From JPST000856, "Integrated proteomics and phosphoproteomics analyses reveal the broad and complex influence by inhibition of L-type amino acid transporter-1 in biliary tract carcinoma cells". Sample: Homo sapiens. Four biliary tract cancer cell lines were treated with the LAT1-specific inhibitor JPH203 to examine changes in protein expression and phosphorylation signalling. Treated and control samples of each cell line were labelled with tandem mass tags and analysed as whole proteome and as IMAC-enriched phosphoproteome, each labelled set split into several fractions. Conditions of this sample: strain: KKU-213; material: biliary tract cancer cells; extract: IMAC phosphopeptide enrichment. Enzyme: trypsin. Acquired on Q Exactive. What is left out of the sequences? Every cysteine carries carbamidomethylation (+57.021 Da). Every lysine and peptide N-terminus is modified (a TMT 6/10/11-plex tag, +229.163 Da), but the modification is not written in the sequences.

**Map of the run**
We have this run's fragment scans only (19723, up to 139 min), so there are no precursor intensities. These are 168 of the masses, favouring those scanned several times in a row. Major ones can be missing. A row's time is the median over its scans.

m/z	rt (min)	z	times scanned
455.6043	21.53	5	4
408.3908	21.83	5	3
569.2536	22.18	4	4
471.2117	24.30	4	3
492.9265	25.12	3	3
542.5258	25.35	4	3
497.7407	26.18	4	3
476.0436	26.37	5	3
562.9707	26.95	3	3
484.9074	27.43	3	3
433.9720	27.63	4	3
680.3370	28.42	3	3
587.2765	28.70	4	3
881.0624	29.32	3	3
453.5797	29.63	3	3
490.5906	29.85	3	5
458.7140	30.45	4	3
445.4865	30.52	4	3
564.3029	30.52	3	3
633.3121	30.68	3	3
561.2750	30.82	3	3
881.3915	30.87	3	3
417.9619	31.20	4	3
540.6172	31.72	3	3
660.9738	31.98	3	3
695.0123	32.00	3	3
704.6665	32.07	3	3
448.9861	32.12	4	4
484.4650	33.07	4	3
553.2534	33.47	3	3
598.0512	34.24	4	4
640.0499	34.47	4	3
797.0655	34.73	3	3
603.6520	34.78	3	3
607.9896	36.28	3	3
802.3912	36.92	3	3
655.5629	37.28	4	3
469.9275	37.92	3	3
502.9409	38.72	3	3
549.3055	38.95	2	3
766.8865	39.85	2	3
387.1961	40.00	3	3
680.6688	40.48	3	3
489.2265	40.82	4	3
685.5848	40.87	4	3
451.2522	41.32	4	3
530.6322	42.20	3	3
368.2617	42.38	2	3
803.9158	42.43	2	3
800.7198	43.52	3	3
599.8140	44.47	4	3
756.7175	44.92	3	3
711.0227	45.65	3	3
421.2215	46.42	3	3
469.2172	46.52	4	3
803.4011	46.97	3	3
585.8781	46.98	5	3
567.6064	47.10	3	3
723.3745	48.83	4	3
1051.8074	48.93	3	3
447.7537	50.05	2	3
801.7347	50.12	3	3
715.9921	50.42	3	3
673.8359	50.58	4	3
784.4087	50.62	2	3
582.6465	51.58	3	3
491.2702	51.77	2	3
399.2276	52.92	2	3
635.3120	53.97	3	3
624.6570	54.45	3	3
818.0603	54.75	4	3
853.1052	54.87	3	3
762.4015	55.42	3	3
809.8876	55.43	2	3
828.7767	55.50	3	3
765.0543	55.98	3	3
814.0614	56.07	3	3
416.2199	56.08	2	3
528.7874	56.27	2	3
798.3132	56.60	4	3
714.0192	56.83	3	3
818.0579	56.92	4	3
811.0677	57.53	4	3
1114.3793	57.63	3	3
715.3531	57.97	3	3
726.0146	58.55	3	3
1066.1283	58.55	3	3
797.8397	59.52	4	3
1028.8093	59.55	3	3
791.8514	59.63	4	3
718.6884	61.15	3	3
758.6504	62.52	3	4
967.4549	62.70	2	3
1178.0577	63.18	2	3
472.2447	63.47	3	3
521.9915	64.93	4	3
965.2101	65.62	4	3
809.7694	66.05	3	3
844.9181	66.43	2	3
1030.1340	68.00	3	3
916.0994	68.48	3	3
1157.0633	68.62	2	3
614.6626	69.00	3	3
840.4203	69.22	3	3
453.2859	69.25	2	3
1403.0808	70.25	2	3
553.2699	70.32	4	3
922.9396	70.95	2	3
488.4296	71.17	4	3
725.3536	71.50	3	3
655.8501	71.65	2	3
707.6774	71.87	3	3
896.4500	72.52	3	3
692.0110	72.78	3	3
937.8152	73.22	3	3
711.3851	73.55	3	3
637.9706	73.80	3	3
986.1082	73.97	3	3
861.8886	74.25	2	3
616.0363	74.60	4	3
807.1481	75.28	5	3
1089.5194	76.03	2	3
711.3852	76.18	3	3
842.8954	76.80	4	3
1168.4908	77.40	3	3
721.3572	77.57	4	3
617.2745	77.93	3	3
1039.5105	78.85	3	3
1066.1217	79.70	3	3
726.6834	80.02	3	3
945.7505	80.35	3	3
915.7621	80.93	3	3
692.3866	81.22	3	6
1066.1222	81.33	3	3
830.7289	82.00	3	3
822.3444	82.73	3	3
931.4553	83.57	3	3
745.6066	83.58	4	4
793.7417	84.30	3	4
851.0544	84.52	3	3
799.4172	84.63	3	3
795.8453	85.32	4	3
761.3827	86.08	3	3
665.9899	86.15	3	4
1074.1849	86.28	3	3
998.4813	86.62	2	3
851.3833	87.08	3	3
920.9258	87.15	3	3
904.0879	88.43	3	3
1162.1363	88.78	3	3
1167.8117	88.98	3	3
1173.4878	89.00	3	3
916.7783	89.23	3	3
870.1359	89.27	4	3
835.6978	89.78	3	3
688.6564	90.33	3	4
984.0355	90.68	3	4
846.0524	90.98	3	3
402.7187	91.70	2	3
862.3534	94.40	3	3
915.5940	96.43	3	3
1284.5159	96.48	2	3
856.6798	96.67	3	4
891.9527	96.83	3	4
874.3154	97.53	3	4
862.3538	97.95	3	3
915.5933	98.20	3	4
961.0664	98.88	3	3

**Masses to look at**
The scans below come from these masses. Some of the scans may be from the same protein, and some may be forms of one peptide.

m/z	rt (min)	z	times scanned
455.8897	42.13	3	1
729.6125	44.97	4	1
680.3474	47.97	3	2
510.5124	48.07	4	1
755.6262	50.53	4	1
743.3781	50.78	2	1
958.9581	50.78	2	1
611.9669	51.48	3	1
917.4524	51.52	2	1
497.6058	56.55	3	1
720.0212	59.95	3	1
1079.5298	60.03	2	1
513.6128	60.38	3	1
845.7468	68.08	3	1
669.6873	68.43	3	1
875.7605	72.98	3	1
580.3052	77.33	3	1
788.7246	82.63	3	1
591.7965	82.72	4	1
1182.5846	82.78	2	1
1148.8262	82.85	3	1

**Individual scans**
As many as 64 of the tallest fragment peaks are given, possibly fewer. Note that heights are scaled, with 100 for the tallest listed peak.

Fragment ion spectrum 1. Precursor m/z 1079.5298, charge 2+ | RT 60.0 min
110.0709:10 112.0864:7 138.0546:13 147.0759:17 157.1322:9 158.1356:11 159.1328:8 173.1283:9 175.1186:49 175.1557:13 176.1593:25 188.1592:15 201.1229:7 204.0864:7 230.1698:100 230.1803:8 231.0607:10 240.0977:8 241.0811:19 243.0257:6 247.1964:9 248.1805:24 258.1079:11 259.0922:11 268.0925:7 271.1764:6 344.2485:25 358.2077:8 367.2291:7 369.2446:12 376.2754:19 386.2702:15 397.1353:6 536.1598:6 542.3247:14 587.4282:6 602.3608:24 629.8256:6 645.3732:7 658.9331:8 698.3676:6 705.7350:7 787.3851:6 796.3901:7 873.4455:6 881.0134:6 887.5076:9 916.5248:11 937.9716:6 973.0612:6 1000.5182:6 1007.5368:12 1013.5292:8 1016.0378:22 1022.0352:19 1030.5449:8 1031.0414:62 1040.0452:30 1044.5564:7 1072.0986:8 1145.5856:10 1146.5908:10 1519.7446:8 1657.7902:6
Peak assignments: 112.09 imm R-17 | 175.12 y1 | 230.17 whole tag | 271.18 y2-17 | 358.21 y3-17 | 386.27 b1 | 542.32 b3-98 | 602.36 y6 | 629.83 b10-98(2+) | 1030.54 prec-98(2+) | 1145.59 y12 | 1146.59 y12+i
Potential peptides:
- RSS(+79.97)MIETGQGAEGGLSLR	leaning
- RS(+79.97)SMIETGQGAEGGLSLR	doubtful
Source protein: Regulator of G-protein signaling 3 (RGS3, P49796)

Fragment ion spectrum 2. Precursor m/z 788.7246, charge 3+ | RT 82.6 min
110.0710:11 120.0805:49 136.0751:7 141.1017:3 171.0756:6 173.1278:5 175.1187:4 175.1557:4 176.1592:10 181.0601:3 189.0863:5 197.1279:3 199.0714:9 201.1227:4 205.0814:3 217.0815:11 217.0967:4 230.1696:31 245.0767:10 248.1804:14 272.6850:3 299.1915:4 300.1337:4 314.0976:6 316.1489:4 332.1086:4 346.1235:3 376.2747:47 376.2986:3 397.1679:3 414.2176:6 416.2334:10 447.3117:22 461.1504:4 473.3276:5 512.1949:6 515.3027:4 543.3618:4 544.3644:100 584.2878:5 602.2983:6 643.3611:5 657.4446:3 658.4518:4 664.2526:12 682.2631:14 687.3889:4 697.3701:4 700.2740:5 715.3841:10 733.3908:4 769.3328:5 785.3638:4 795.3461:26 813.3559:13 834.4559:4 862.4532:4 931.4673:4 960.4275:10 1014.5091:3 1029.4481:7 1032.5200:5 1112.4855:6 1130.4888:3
Peak assignments: 120.08 imm F | 171.08 ST-18 internal | 173.13 TV-28 internal | 189.09 ST internal | 199.07 DT-18 internal | 201.12 TV internal | 217.08 DT internal | 230.17 whole tag | 245.08 DE internal | 272.69 y3(2+) | 314.10 DTD-18 internal | 316.15 TVD internal | 332.11 DTD internal | 346.12 TDE internal | 376.27 y1 | 397.17 b1 | 414.22 b2-98 | 447.31 y2 | 461.15 DTDE internal | 512.19 b2 | 544.36 y3 | 602.30 b4-98 | 657.44 y4 | 682.26 b4-18 | 700.27 b4 | 715.38 b5-98 | 785.36 a5 | 795.35 b5-18 | 813.36 b5 | 862.45 b6-98 | 960.43 b6 | 1029.45 b7-18 | 1130.49 b8-18
Potential peptides:
- S(+79.97)DSTLFSTVDTDEIPAK	confident
Source protein: Sentrin-specific protease 2 (SENP2, Q9HC62)

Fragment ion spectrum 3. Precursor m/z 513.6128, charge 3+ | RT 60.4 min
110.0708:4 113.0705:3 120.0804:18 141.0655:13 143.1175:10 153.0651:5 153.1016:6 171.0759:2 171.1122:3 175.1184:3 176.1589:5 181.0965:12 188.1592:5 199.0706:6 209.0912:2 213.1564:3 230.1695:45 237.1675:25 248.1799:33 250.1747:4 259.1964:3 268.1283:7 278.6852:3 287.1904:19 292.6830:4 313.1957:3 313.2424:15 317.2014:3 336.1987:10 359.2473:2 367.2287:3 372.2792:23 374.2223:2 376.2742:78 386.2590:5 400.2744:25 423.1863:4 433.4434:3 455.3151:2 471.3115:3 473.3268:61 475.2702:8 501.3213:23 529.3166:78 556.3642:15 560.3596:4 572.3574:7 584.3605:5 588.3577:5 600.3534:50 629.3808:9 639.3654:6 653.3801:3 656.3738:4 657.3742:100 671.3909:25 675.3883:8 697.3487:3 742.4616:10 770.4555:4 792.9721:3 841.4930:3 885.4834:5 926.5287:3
Peak assignments: 143.12 GL-28 internal | 171.11 GL internal | 230.17 whole tag | 237.17 y2(2+) | 259.20 a1 | 278.69 y3-98(2+) | 287.19 b1 | 336.20 y4-98(2+) | 359.25 y1-17 | 372.28 a2 | 376.27 y1 | 400.27 b2 | 455.32 y2-18 | 473.33 y2 | 501.32 a3 | 529.32 b3 | 556.36 y3-98 | 572.36 a4 | 600.35 b4 | 629.38 a5 | 639.37 b5-18 | 657.37 b5 | 671.39 y4-98 | 742.46 a6 | 770.46 b6 | 841.49 y6-98 | 885.48 b7
Potential peptides:
- GLEAGLDT(+79.97)PK	confident
Source protein: Protein phosphatase 1 regulatory subunit 29 (ELFN2, Q5R3F8)

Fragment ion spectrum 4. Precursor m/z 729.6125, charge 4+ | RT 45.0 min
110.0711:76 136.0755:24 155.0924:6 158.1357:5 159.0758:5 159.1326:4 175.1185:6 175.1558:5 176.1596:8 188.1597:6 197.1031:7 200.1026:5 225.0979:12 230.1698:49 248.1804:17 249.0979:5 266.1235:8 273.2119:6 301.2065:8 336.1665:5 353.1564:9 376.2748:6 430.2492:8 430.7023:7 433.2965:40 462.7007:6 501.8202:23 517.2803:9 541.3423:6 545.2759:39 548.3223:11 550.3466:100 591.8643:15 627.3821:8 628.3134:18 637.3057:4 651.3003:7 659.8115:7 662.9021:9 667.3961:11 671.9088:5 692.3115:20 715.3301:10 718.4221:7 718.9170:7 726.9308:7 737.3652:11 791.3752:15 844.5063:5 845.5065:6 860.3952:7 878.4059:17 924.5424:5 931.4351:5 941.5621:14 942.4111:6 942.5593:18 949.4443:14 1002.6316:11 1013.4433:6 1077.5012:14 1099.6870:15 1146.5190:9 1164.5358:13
Peak assignments: 110.07 imm H | 136.08 imm Y | 159.08 SA internal | 197.10 SH-28 internal | 200.10 AQ internal | 225.10 SH internal | 230.17 whole tag | 266.12 HQ internal | 273.21 a1 | 301.21 b1 | 353.16 QSH internal | 376.27 y1 | 430.25 b2 | 433.30 y2 | 501.82 y5(2+) | 517.28 a3 | 541.34 y6-18(2+) | 545.28 b3 | 548.32 y3 | 550.35 y6(2+) | 591.86 y7-98(2+) | 627.38 y8-98(2+) | 628.31 b4-64 | 662.90 y9-98(2+) | 667.40 PPKD internal | 692.31 b4 | 726.93 y10-98(2+) | 791.38 b5-64 | 878.41 b6-64 | 942.41 b6 | 949.44 b7-64 | 1002.63 y5 | 1013.44 b7 | 1077.50 b8-64 | 1099.69 y6 | 1164.54 b9-64
Potential peptides:
- AEDM(+15.99)YSAQSHQAAT(+79.97)PPKDGK	confident
Source protein: G-protein coupled receptor family C group 5 member C (GPRC5C, Q9NQ84)

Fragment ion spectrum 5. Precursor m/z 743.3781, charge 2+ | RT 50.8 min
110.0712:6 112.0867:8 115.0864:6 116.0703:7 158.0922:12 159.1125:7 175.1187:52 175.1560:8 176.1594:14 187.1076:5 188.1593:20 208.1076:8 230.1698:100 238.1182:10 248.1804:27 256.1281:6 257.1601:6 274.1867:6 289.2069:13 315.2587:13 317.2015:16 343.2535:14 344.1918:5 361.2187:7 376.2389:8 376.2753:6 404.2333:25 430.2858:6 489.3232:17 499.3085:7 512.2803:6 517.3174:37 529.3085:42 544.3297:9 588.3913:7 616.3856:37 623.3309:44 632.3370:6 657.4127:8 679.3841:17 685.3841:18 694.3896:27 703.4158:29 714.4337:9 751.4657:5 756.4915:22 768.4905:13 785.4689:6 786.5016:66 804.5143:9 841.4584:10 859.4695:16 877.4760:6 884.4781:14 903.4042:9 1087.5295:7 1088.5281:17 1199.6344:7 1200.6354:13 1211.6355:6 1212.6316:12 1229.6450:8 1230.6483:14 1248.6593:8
Peak assignments: 112.09 imm R-17 | 158.09 y1-17 | 175.12 y1 | 230.17 whole tag | 238.12 PAS-18 internal | 256.13 PAS internal | 257.16 y2-17 | 274.19 y2 | 289.21 a1 | 317.20 b1 | 344.19 y3-17 | 361.22 y3 | 376.24 a2 | 404.23 b2 | 489.32 a3 | 499.31 b3-18 | 512.28 y5-17 | 517.32 b3 | 529.31 y5 | 588.39 a4 | 616.39 b4 | 694.39 prec-98(2+) | 703.42 b5 | 859.47 b7-98
Potential peptides:
- SSLVSSS(+79.97)PASVR	fairly confident
- SSLVSS(+79.97)SPASVR	doubtful
Source protein: Lebercilin (LCA5, Q86VQ0)

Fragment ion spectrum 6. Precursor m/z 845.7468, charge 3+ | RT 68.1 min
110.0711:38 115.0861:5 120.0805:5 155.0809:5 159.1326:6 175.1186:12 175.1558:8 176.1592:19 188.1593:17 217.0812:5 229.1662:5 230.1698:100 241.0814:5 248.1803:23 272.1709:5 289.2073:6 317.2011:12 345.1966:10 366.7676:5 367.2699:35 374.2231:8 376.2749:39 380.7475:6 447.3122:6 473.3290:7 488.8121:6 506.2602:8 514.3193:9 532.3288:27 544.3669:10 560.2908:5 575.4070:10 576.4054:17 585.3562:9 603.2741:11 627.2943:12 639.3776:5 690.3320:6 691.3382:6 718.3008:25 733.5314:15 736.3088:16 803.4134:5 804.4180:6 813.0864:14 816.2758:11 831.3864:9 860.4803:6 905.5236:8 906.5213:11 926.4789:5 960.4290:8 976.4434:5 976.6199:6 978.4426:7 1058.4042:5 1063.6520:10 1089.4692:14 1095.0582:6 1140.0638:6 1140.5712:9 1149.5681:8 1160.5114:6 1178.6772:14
Peak assignments: 230.17 whole tag | 289.21 a1 | 317.20 b1 | 367.27 y2(2+) | 374.22 b2 | 376.27 y1 | 488.81 y5(2+) | 506.26 a3 | 532.33 y6(2+) | 603.27 b4-98 | 639.38 y8(2+) | 718.30 b5-98 | 733.53 y2 | 813.09 prec-98(3+) | 816.28 b5 | 831.39 b6-98 | 860.48 y12(2+) | 960.43 b7-98 | 976.62 y5 | 1058.40 b7 | 1063.65 y6 | 1089.47 b8-98 | 1160.51 b9-98 | 1178.68 y7
Potential peptides:
- SGCS(+79.97)DLEEAVDSGADKK	confident
Source protein: Golgi-specific brefeldin A-resistance guanine nucleotide exchange factor 1 (GBF1, Q92538)

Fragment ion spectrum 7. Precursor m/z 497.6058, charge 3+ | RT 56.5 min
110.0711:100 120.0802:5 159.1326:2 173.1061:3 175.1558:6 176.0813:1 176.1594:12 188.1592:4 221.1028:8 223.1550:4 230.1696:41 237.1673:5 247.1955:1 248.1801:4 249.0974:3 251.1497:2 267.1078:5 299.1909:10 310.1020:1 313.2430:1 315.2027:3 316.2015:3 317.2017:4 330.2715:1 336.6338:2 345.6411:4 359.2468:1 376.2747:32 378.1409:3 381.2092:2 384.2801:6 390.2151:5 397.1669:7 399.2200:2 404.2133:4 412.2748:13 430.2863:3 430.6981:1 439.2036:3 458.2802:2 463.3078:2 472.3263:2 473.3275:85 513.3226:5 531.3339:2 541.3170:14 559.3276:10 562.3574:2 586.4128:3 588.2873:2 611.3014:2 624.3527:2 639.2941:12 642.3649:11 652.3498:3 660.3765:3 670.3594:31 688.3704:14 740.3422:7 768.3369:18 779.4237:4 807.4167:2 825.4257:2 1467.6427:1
Peak assignments: 110.07 imm H | 223.16 HL-28 internal | 230.17 whole tag | 237.17 y2(2+) | 249.10 EH-18 internal | 251.15 HL internal | 267.11 EH internal | 359.25 y1-17 | 376.27 y1 | 397.17 b1 | 404.21 b5-98(2+) | 412.27 b2-98 | 473.33 y2 | 541.32 b3-98 | 586.41 y3 | 611.30 a3 | 639.29 b3 | 670.36 b4-98 | 740.34 a4 | 768.34 b4 | 807.42 b5-98
Potential peptides:
- S(+79.97)IEEHLPK	confident
Source protein: Protein dispatched homolog 1 (DISP1, Q96F81)

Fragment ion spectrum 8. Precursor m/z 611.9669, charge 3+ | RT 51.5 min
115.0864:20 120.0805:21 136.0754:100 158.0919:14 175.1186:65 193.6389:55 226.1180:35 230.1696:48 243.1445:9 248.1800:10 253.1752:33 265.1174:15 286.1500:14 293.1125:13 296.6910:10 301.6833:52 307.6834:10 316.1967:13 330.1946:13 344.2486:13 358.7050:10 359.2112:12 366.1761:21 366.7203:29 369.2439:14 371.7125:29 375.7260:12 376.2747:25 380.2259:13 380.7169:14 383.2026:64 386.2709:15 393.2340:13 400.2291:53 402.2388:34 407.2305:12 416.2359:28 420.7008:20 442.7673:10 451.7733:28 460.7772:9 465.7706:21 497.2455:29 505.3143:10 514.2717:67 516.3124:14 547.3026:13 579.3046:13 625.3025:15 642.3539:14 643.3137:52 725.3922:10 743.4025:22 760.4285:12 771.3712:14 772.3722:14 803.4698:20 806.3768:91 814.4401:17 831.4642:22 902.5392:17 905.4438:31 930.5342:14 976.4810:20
Peak assignments: 120.08 imm F | 136.08 imm Y | 158.09 y1-17 | 175.12 y1 | 193.64 b1(2+) | 226.12 PQ internal | 230.17 whole tag | 265.12 YE-28 internal | 286.15 y2-17 | 293.11 YE internal | 301.68 b3-98(2+) | 330.19 b4-98(2+) | 380.72 b5-98(2+) | 383.20 y3-17 | 386.27 b1 | 400.23 y3 | 416.24 b6-98(2+) | 420.70 b5-18(2+) | 465.77 b7-98(2+) | 497.25 y4-17 | 514.27 y4 | 516.31 b2-17 | 547.30 b8-98(2+) | 579.30 prec-98(3+) | 625.30 y5-18 | 643.31 y5 | 760.43 b5-98 | 806.38 y6 | 831.46 b6-98 | 905.44 y7 | 930.53 b7-98 | 976.48 y8
Potential peptides:
- RFS(+79.97)GTAVYENPQR	confident
Source protein: Zinc finger protein 518A (ZNF518A, Q6AHZ1)

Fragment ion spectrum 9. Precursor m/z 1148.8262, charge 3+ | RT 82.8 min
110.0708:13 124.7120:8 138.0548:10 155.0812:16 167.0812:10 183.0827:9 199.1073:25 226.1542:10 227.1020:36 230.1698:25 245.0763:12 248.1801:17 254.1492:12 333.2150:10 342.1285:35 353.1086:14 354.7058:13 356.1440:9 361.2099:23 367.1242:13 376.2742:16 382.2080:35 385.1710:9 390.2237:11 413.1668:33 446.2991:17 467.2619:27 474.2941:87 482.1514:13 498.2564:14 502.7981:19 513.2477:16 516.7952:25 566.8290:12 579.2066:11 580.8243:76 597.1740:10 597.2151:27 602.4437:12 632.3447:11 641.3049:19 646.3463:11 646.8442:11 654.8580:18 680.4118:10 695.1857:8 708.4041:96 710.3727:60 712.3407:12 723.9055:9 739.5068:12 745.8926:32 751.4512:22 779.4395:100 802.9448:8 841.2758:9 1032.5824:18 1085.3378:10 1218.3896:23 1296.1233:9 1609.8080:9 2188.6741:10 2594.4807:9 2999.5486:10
Peak assignments: 110.07 imm H | 155.08 PG internal | 199.11 PE-28 internal | 227.10 PE internal | 230.17 whole tag | 245.08 ED internal | 254.15 PGV internal | 333.22 a1 | 342.13 PED internal | 354.71 b4(2+) | 356.14 PEE internal | 361.21 b1 | 382.21 PGVQ internal | 390.22 b5(2+) | 413.17 PEDA internal | 446.30 a2 | 467.26 b7(2+) | 474.29 b2 | 513.25 PGVQM internal | 516.80 b8(2+) | 580.82 b9(2+) | 641.30 PGVQMQ internal | 646.35 b10(2+) | 646.84 b10(2+)+i | 680.41 a4 | 695.19 PEES(+79.97)GD internal | 708.40 b4 | 710.37 b11(2+) | 745.89 b12(2+) | 751.45 a5 | 779.44 b5 | 1032.58 b8 | 1218.39 y11-98
Potential peptides:
- MLPHAPGVQMQAIPEDAIPEES(+79.97)GDEDEDD	fairly confident
Source protein: Histone deacetylase 1 (HDAC1, Q13547)

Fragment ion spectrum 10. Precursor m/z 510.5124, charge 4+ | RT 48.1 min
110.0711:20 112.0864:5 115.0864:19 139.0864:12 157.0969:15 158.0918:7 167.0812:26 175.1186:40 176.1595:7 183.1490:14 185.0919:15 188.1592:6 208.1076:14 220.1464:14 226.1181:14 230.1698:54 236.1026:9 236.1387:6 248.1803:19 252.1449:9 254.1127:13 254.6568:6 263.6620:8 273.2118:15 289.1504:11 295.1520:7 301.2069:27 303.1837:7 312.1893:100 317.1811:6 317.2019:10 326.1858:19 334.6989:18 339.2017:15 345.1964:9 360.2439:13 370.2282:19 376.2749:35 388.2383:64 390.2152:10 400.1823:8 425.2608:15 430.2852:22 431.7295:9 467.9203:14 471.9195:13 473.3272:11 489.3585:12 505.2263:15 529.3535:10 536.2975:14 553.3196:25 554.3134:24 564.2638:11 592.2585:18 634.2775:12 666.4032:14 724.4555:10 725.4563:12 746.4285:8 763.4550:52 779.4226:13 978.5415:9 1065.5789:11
Peak assignments: 110.07 imm H | 112.09 imm R-17 | 158.09 y1-17 | 175.12 y1 | 230.17 whole tag | 273.21 a1 | 295.15 y2-17 | 301.21 b1 | 339.20 QPL internal | 360.24 a2 | 370.23 b2-18 | 388.24 b2 | 400.18 QPSS internal | 425.26 y3 | 536.30 y4-17 | 553.32 y4 | 554.31 b4-98 | 634.28 b4-18 | 666.40 y5 | 746.43 y6-17 | 763.46 y6 | 779.42 b6-98 | 978.54 y8 | 1065.58 y9
Potential peptides:
- ASPS(+79.97)PQPSSQPLQIHR	fairly confident
- AS(+79.97)PSPQPSSQPLQIHR	doubtful
Source protein: Echinoderm microtubule-associated protein-like 4 (EML4, Q9HC35)

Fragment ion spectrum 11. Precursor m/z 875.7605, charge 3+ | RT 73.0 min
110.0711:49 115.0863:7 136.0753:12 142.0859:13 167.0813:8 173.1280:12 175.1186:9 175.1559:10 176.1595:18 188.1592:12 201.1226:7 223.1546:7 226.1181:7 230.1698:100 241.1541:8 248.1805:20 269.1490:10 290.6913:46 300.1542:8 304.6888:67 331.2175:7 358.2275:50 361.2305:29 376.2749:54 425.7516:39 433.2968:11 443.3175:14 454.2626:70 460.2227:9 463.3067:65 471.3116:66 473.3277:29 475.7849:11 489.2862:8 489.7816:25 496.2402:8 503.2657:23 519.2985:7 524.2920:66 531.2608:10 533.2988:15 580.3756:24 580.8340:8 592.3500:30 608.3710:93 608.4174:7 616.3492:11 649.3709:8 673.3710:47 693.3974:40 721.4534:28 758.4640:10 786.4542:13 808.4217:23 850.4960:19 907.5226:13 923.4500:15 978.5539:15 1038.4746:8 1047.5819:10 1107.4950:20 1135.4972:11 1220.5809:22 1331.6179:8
Peak assignments: 110.07 imm H | 173.13 SL-28 internal | 201.12 SL internal | 223.15 y2-18(2+) | 230.17 whole tag | 300.15 LEG internal | 304.69 b3(2+) | 358.23 b1 | 361.23 b4(2+) | 376.27 y1 | 425.75 b5(2+) | 443.32 a2 | 454.26 b6(2+) | 463.31 y2 | 471.31 b2 | 489.78 b7(2+) | 524.29 b8-18(2+) | 533.30 b8(2+) | 580.38 a3 | 580.83 b9-18(2+) | 592.35 y3 | 608.37 b3 | 693.40 y4 | 721.45 b4 | 808.42 y5 | 850.50 b5 | 907.52 b6 | 923.45 y6 | 978.55 b7 | 1038.47 y7 | 1047.58 b8-18 | 1107.50 y8-98 | 1220.58 y9-98
Potential peptides:
- QLHLEGASLELS(+79.97)DDDTESK	fairly confident
- QLHLEGAS(+79.97)LELSDDDTESK	doubtful
Source protein: Myosin-10 (MYH10, P35580)

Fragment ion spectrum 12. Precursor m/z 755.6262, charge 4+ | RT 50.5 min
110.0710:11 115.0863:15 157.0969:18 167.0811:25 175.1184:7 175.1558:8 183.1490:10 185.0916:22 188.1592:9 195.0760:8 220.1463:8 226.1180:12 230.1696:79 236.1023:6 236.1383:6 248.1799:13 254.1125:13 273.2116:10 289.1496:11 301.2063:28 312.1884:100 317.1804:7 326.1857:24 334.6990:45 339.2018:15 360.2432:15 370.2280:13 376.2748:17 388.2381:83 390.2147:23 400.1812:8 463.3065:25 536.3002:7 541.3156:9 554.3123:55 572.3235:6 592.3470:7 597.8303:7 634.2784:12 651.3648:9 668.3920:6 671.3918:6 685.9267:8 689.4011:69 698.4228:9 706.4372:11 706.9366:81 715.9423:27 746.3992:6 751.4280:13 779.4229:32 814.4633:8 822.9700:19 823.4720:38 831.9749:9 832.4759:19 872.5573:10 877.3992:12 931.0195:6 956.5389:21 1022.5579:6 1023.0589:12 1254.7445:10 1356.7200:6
Peak assignments: 110.07 imm H | 230.17 whole tag | 273.21 a1 | 301.21 b1 | 339.20 QPL internal | 360.24 a2 | 370.23 b2-18 | 376.27 y1 | 388.24 b2 | 400.18 QPSS internal | 463.31 y2 | 554.31 b4-98 | 592.35 y3 | 634.28 b4-18 | 651.36 b5-98 | 671.39 y4-18 | 689.40 y4 | 779.42 b6-98 | 822.97 y12-98(2+) | 823.47 y12-98(2+)+i | 877.40 b6 | 1022.56 y16-98(2+) | 1023.06 y16-98(2+)+i
Potential peptides:
- ASPS(+79.97)PQPSSQPLQIHRQT(+79.97)PESK isolated at M+1	leaning
- ASPS(+79.97)PQPSS(+79.97)QPLQIHRQTPESK isolated at M+1	doubtful
- ASPS(+79.97)PQPS(+79.97)SQPLQIHRQTPESK isolated at M+1	doubtful
Source protein: Echinoderm microtubule-associated protein-like 4 (EML4, Q9HC35)

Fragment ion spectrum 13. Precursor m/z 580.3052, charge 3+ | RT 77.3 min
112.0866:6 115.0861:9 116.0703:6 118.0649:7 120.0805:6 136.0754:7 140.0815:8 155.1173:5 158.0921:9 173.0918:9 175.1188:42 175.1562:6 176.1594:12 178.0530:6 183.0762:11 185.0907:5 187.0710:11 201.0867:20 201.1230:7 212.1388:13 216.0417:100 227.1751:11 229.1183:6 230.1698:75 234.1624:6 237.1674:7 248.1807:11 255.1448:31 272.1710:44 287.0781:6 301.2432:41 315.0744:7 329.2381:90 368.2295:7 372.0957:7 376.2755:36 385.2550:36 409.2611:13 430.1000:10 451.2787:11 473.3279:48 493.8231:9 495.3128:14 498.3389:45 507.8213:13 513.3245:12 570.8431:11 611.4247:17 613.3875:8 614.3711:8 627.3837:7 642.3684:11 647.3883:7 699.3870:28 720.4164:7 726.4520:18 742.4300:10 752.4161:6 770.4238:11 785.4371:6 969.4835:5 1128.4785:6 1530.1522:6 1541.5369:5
Peak assignments: 112.09 imm R-17 | 136.08 imm Y | 158.09 y1-17 | 175.12 y1 | 185.09 PS internal | 187.07 EG internal | 201.12 DI-28 internal | 216.04 imm Y(ph) | 227.18 II internal | 229.12 DI internal | 230.17 whole tag | 255.14 y2-17 | 272.17 y2 | 287.08 AY(+79.97)-28 internal | 301.24 a1 | 315.07 AY(+79.97) internal | 329.24 b1 | 368.23 y3-17 | 372.10 GAY(+79.97) internal | 385.26 y3 | 430.10 AY(+79.97)D internal | 495.31 b3-18 | 498.34 y4 | 513.32 b3 | 611.42 y5 | 614.37 a4 | 642.37 b4 | 699.39 b5 | 726.45 y6 | 742.43 a6 | 752.42 b6-18 | 770.42 b6 | 969.48 y7 | 1128.48 b8
Potential peptides:
- VPSEGAY(+79.97)DIILPR	confident
Source protein: G-protein coupled receptor family C group 5 member C (GPRC5C, Q9NQ84)

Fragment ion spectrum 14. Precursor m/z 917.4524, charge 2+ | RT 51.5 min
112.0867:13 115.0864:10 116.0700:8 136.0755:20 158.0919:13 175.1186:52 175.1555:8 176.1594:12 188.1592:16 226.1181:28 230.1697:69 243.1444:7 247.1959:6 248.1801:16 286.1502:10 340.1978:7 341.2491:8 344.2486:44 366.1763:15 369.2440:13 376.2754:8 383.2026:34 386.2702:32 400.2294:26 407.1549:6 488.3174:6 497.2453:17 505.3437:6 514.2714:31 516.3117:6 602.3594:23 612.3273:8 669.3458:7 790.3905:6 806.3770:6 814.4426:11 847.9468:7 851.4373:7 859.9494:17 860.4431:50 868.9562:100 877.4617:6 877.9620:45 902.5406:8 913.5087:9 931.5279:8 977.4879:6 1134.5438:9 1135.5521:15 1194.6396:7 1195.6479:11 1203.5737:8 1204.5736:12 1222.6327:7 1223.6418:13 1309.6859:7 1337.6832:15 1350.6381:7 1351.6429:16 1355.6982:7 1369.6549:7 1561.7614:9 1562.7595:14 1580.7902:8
Same neutral mass as scan 8, at another charge and at about the same time. The peaks in common include scan 8's b1, y1, y3, y4 and y6.
Peak assignments: 112.09 imm R-17 | 136.08 imm Y | 158.09 y1-17 | 175.12 y1 | 230.17 whole tag | 286.15 y2-17 | 383.20 y3-17 | 386.27 b1 | 400.23 y3 | 407.15 YEN internal | 497.25 y4-17 | 505.34 a2 | 514.27 y4 | 516.31 b2-17 | 602.36 b3-98 | 806.38 y6 | 1134.54 y10 | 1203.57 y11-98 | 1204.57 y11-98+i | 1222.63 b9-98 | 1350.64 y12-98
Potential peptides:
- RFS(+79.97)GTAVYENPQR	fairly confident
Source protein: Zinc finger protein 518A (ZNF518A, Q6AHZ1)

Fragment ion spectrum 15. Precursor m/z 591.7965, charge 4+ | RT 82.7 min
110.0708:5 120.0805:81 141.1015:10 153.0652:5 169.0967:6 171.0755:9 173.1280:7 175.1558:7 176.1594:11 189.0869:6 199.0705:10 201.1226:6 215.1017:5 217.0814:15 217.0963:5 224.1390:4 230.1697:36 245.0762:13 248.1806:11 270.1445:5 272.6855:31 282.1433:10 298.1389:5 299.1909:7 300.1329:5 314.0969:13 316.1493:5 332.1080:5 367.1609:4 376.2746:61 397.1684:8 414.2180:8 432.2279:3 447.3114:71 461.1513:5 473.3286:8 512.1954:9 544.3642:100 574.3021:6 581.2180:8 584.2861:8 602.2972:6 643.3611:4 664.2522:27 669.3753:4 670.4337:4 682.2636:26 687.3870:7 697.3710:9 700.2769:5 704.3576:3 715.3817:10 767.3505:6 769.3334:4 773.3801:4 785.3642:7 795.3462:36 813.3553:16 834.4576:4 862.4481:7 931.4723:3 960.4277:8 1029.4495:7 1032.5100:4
The same neutral mass as scan 2, in a different charge state and at about the same time. Recurring here: that scan's b2, b4, b5, b6, y1, y2, y3 and y3(2+).
Peak assignments: 120.08 imm F | 141.10 PA-28 internal | 169.10 PA internal | 171.08 ST-18 internal | 173.13 TV-28 internal | 189.09 ST internal | 199.07 DT-18 internal | 201.12 TV internal | 215.10 VD internal | 217.08 DT internal | 230.17 whole tag | 245.08 DE internal | 272.69 y3(2+) | 298.14 TVD-18 internal | 314.10 DTD-18 internal | 316.15 TVD internal | 332.11 DTD internal | 376.27 y1 | 397.17 b1 | 414.22 b2-98 | 447.31 y2 | 461.15 DTDE internal | 512.20 b2 | 544.36 y3 | 581.22 b3-18 | 602.30 b4-98 | 682.26 b4-18 | 700.28 b4 | 715.38 b5-98 | 785.36 a5 | 795.35 b5-18 | 813.36 b5 | 862.45 b6-98 | 960.43 b6 | 1029.45 b7-18
Potential peptides:
- S(+79.97)DSTLFSTVDTDEIPAK	fairly confident
- SDS(+79.97)TLFSTVDTDEIPAK	doubtful
Source protein: Sentrin-specific protease 2 (SENP2, Q9HC62)

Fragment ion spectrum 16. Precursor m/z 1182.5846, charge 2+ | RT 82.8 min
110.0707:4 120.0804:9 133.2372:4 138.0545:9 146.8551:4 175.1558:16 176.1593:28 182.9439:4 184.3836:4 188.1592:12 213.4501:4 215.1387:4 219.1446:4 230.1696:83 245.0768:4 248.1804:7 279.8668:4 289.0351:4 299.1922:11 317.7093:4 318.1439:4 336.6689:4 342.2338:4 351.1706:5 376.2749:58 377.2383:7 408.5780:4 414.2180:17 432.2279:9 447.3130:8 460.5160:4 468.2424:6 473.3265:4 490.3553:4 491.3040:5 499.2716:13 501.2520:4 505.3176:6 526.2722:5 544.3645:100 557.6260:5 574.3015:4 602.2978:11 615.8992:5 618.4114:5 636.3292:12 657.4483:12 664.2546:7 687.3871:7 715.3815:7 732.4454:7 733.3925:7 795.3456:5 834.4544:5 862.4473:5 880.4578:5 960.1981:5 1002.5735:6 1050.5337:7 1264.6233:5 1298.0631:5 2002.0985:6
Peak assignments: 120.08 imm F | 215.14 TL internal | 230.17 whole tag | 245.08 DE internal | 376.27 y1 | 414.22 b2-18 | 432.23 b2 | 447.31 y2 | 501.25 b3-18 | 544.36 y3 | 602.30 b4-18 | 657.45 y4 | 715.38 b5-18 | 733.39 b5 | 862.45 b6-18 | 880.46 b6 | 1002.57 y7 | 1050.53 b8-98 | 1264.62 b10-98
Potential peptides:
- SDSTLFS(+79.97)TVDTDEIPAK	tentative
- SDSTLFST(+79.97)VDTDEIPAK	doubtful
- SDS(+79.97)TLFSTVDTDEIPAK	doubtful
- S(+79.97)DSTLFSTVDTDEIPAK	doubtful
Source protein: Sentrin-specific protease 2 (SENP2, Q9HC62)

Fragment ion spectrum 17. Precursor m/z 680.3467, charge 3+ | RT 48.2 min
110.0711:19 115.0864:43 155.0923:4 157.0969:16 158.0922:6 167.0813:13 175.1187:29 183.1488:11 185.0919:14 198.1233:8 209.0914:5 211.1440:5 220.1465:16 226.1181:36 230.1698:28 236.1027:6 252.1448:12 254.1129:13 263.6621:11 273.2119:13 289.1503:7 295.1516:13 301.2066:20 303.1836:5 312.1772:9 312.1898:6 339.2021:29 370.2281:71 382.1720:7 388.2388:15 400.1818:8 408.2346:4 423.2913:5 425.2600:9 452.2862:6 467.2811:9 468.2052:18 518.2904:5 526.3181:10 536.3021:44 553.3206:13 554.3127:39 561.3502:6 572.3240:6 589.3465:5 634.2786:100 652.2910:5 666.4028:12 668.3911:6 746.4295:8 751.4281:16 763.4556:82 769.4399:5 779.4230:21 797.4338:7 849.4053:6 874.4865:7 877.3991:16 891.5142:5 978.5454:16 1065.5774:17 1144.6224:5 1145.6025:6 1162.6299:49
Same neutral mass as scan 10, in a different charge state and at about the same time. A modification may sit on another residue here, which would move the fragments between the two sites. The peaks in common include that scan's b1, y1, y3, y4, y5, y6, y8 and y9.
Peak assignments: 110.07 imm H | 157.10 PS-28 internal | 158.09 y1-17 | 167.08 PS-18 internal | 175.12 y1 | 183.15 PL-28 internal | 185.09 PS internal | 198.12 PQ-28 internal | 211.14 PL internal | 226.12 PQ internal | 230.17 whole tag | 273.21 a1 | 295.15 y2-17 | 301.21 b1 | 312.18 y2 | 339.20 QPL internal | 370.23 b2-98 | 400.18 QPSS internal | 408.23 y3-17 | 425.26 y3 | 452.29 PLQI internal | 467.28 b3-98 | 468.21 b2 | 553.32 y4 | 554.31 b4-98 | 589.35 PLQIH internal | 634.28 b4-18 | 652.29 b4 | 666.40 y5 | 746.43 y6-17 | 763.46 y6 | 779.42 b6-98 | 849.41 a6 | 874.49 y7-17 | 877.40 b6 | 891.51 y7 | 978.55 y8 | 1065.58 y9 | 1144.62 y10-18 | 1145.60 y10-17 | 1162.63 y10
Potential peptides:
- AS(+79.97)PSPQPSSQPLQIHR	fairly confident
Source protein: Echinoderm microtubule-associated protein-like 4 (EML4, Q9HC35)

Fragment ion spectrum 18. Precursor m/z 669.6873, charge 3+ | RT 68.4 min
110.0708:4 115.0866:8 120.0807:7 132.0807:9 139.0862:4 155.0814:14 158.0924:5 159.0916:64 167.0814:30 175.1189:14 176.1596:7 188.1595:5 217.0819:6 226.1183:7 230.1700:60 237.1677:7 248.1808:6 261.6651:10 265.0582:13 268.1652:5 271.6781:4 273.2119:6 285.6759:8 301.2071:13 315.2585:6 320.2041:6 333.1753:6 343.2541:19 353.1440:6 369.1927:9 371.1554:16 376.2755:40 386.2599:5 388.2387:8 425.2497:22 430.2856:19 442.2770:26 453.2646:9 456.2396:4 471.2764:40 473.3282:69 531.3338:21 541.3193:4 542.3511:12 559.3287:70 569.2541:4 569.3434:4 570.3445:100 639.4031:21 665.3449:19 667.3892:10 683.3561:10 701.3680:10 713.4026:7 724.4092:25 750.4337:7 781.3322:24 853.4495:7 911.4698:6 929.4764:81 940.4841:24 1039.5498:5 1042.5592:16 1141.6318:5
Peak assignments: 230.17 whole tag | 237.17 y2(2+) | 271.68 y3-98(2+) | 315.26 a1 | 320.20 y4-98(2+) | 343.25 b1 | 369.19 y4(2+) | 371.16 SEPG internal | 376.28 y1 | 430.29 b2 | 473.33 y2 | 531.33 a3 | 541.32 b3-18 | 542.35 y3-98 | 559.33 b3 | 639.40 y4-98 | 713.40 b5 | 911.47 b7-18 | 929.48 b7 | 1042.56 b8 | 1141.63 b9
Potential peptides:
- LSEPGTDLVEPS(+79.97)PK	confident
Source protein: PDZ domain-containing protein 8 (PDZD8, Q8NEN9)

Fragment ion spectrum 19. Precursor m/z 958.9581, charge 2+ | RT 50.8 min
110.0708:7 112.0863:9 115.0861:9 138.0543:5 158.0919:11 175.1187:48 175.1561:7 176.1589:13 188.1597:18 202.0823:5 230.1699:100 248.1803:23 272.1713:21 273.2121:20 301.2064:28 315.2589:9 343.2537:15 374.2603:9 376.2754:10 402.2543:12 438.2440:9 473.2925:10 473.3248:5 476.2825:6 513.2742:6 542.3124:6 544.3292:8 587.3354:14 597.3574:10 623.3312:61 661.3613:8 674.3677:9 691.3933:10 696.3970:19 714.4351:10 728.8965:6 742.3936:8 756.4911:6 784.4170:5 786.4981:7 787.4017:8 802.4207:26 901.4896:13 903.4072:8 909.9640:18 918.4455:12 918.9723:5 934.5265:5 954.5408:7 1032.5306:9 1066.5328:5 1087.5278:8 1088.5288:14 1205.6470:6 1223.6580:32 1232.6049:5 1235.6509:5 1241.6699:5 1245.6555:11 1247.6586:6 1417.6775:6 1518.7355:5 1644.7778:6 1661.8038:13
Peak assignments: 112.09 imm R-17 | 158.09 y1-17 | 175.12 y1 | 230.17 whole tag | 273.21 a1 | 301.21 b1 | 374.26 a2 | 402.25 b2 | 473.29 b3 | 476.28 y4 | 587.34 b4 | 661.36 y6 | 674.37 b5 | 784.42 b6-18 | 787.40 y8-98 | 802.42 b6 | 901.49 b7 | 909.96 prec-98(2+) | 918.45 y9-98 | 1032.53 b8 | 1232.60 y12-98 | 1417.68 y14-98 | 1518.74 y15-98
Potential peptides:
- ATANSQVMGS(+79.97)ANSTLR	confident
Source protein: G-protein coupled receptor family C group 5 member C (GPRC5C, Q9NQ84)

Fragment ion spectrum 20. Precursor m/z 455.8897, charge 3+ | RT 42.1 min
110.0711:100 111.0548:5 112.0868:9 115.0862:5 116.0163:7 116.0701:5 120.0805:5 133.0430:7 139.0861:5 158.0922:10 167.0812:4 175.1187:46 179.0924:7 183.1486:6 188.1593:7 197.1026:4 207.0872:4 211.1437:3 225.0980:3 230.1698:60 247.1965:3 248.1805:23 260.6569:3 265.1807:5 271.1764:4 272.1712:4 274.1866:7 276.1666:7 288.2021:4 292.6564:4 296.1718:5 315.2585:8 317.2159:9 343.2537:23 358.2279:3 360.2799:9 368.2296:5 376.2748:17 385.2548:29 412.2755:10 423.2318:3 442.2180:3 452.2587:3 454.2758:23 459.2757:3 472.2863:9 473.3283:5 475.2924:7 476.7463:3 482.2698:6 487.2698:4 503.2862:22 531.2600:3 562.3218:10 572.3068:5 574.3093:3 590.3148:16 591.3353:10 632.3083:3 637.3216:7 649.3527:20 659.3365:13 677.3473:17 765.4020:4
Peak assignments: 110.07 imm H | 112.09 imm R-17 | 133.04 imm C(cam) | 158.09 y1-17 | 175.12 y1 | 183.15 PL-28 internal | 197.10 SH-28 internal | 207.09 SH-18 internal | 211.14 PL internal | 225.10 SH internal | 230.17 whole tag | 271.18 y2-17 | 288.20 y2 | 296.17 y5-98(2+) | 315.26 a1 | 343.25 b1 | 368.23 y3-17 | 385.25 y3 | 423.23 prec-98(3+) | 442.22 b6-98(2+) | 454.28 y4-98 | 475.29 a2 | 503.29 b2 | 562.32 a3 | 572.31 b3-18 | 590.31 b3 | 591.34 y5-98 | 649.35 a4 | 659.34 b4-18 | 677.35 b4 | 765.40 y7-98
Potential peptides:
- LCSSHS(+79.97)PLR	confident
Source protein: Multiple C2 and transmembrane domain-containing protein 2 (MCTP2, Q6DN12)

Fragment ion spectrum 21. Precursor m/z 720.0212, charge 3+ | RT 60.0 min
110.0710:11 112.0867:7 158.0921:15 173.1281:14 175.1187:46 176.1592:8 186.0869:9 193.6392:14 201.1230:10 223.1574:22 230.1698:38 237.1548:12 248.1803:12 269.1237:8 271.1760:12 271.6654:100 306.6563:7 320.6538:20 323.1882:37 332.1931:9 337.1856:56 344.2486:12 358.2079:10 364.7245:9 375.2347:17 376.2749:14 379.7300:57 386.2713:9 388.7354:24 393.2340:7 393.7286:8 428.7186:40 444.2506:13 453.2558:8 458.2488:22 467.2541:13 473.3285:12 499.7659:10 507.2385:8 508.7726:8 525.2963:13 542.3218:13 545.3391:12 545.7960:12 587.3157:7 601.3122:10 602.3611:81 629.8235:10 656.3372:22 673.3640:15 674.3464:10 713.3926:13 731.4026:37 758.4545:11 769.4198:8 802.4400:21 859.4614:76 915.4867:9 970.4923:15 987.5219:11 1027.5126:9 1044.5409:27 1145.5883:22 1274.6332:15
Peak assignments: 112.09 imm R-17 | 158.09 y1-17 | 173.13 LS-28 internal | 175.12 y1 | 186.09 GQ internal | 193.64 b1(2+) | 201.12 LS internal | 230.17 whole tag | 237.15 b2(2+) | 271.18 y2-17 | 271.67 b3-98(2+) | 320.65 b3(2+) | 337.19 b4-98(2+) | 358.21 y3-17 | 375.23 y3 | 386.27 b1 | 393.73 b5-98(2+) | 458.25 b6-98(2+) | 507.24 b6(2+) | 508.77 b7-98(2+) | 542.32 b3-98 | 545.34 y5 | 601.31 b9-98(2+) | 602.36 y6 | 629.82 b10-98(2+) | 673.36 b4-98 | 713.39 y7-18 | 731.40 y7 | 802.44 y8 | 859.46 y9 | 915.49 b6-98 | 970.49 y10-17 | 987.52 y10 | 1027.51 y11-17 | 1044.54 y11 | 1145.59 y12 | 1274.63 y13
Potential peptides:
- RSS(+79.97)MIETGQGAEGGLSLR	fairly confident
- RS(+79.97)SMIETGQGAEGGLSLR	doubtful
Source protein: Regulator of G-protein signaling 3 (RGS3, P49796)

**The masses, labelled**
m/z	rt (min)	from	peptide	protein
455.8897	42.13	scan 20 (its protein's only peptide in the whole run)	LCSSHS(+79.97)PLR	MCTP2 (rests on one peptide)
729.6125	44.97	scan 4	AEDM(+15.99)YSAQSHQAAT(+79.97)PPKDGK	GPRC5C
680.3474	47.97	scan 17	AS(+79.97)PSPQPSSQPLQIHR	EML4
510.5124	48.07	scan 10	ASPS(+79.97)PQPSSQPLQIHR (site uncertain)	EML4
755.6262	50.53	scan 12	ASPS(+79.97)PQPSSQPLQIHRQT(+79.97)PESK isolated at M+1 (site uncertain)	EML4
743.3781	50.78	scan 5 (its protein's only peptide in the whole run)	SSLVSSS(+79.97)PASVR (site uncertain)	LCA5 (rests on one peptide)
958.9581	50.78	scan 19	ATANSQVMGS(+79.97)ANSTLR	GPRC5C
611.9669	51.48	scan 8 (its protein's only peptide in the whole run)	RFS(+79.97)GTAVYENPQR	ZNF518A (rests on one peptide)
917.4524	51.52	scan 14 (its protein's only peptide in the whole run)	RFS(+79.97)GTAVYENPQR	ZNF518A (rests on one peptide)
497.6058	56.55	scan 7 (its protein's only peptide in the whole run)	S(+79.97)IEEHLPK	DISP1 (rests on one peptide)
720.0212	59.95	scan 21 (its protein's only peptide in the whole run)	RSS(+79.97)MIETGQGAEGGLSLR (site uncertain)	RGS3 (rests on one peptide)
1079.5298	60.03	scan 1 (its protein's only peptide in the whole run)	RSS(+79.97)MIETGQGAEGGLSLR (site uncertain)	RGS3 (rests on one peptide)
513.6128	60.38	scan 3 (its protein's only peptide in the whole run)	GLEAGLDT(+79.97)PK	ELFN2 (rests on one peptide)
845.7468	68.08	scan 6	SGCS(+79.97)DLEEAVDSGADKK	GBF1
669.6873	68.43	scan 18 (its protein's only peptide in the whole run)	LSEPGTDLVEPS(+79.97)PK	PDZD8 (rests on one peptide)
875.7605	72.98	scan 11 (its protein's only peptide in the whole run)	QLHLEGASLELS(+79.97)DDDTESK (site uncertain)	MYH10 (rests on one peptide)
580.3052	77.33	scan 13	VPSEGAY(+79.97)DIILPR	GPRC5C
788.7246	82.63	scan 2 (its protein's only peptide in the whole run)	S(+79.97)DSTLFSTVDTDEIPAK	SENP2 (rests on one peptide)
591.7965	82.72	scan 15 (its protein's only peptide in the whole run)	S(+79.97)DSTLFSTVDTDEIPAK (site uncertain)	SENP2 (rests on one peptide)
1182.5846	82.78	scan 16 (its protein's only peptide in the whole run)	SDSTLFS(+79.97)TVDTDEIPAK (site uncertain)	SENP2 (rests on one peptide)
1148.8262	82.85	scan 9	MLPHAPGVQMQAIPEDAIPEES(+79.97)GDEDEDD	HDAC1

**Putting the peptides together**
- Scans 4, 13 and 19: 3 peptides of G-protein coupled receptor family C group 5 member C (GPRC5C, Q9NQ84). These scans cover residues 381-429 of its 441 residues.
- Scans 10, 12 and 17: 2 peptides of Echinoderm microtubule-associated protein-like 4 (EML4, Q9HC35). These scans cover residues 143-164 of its 981 residues.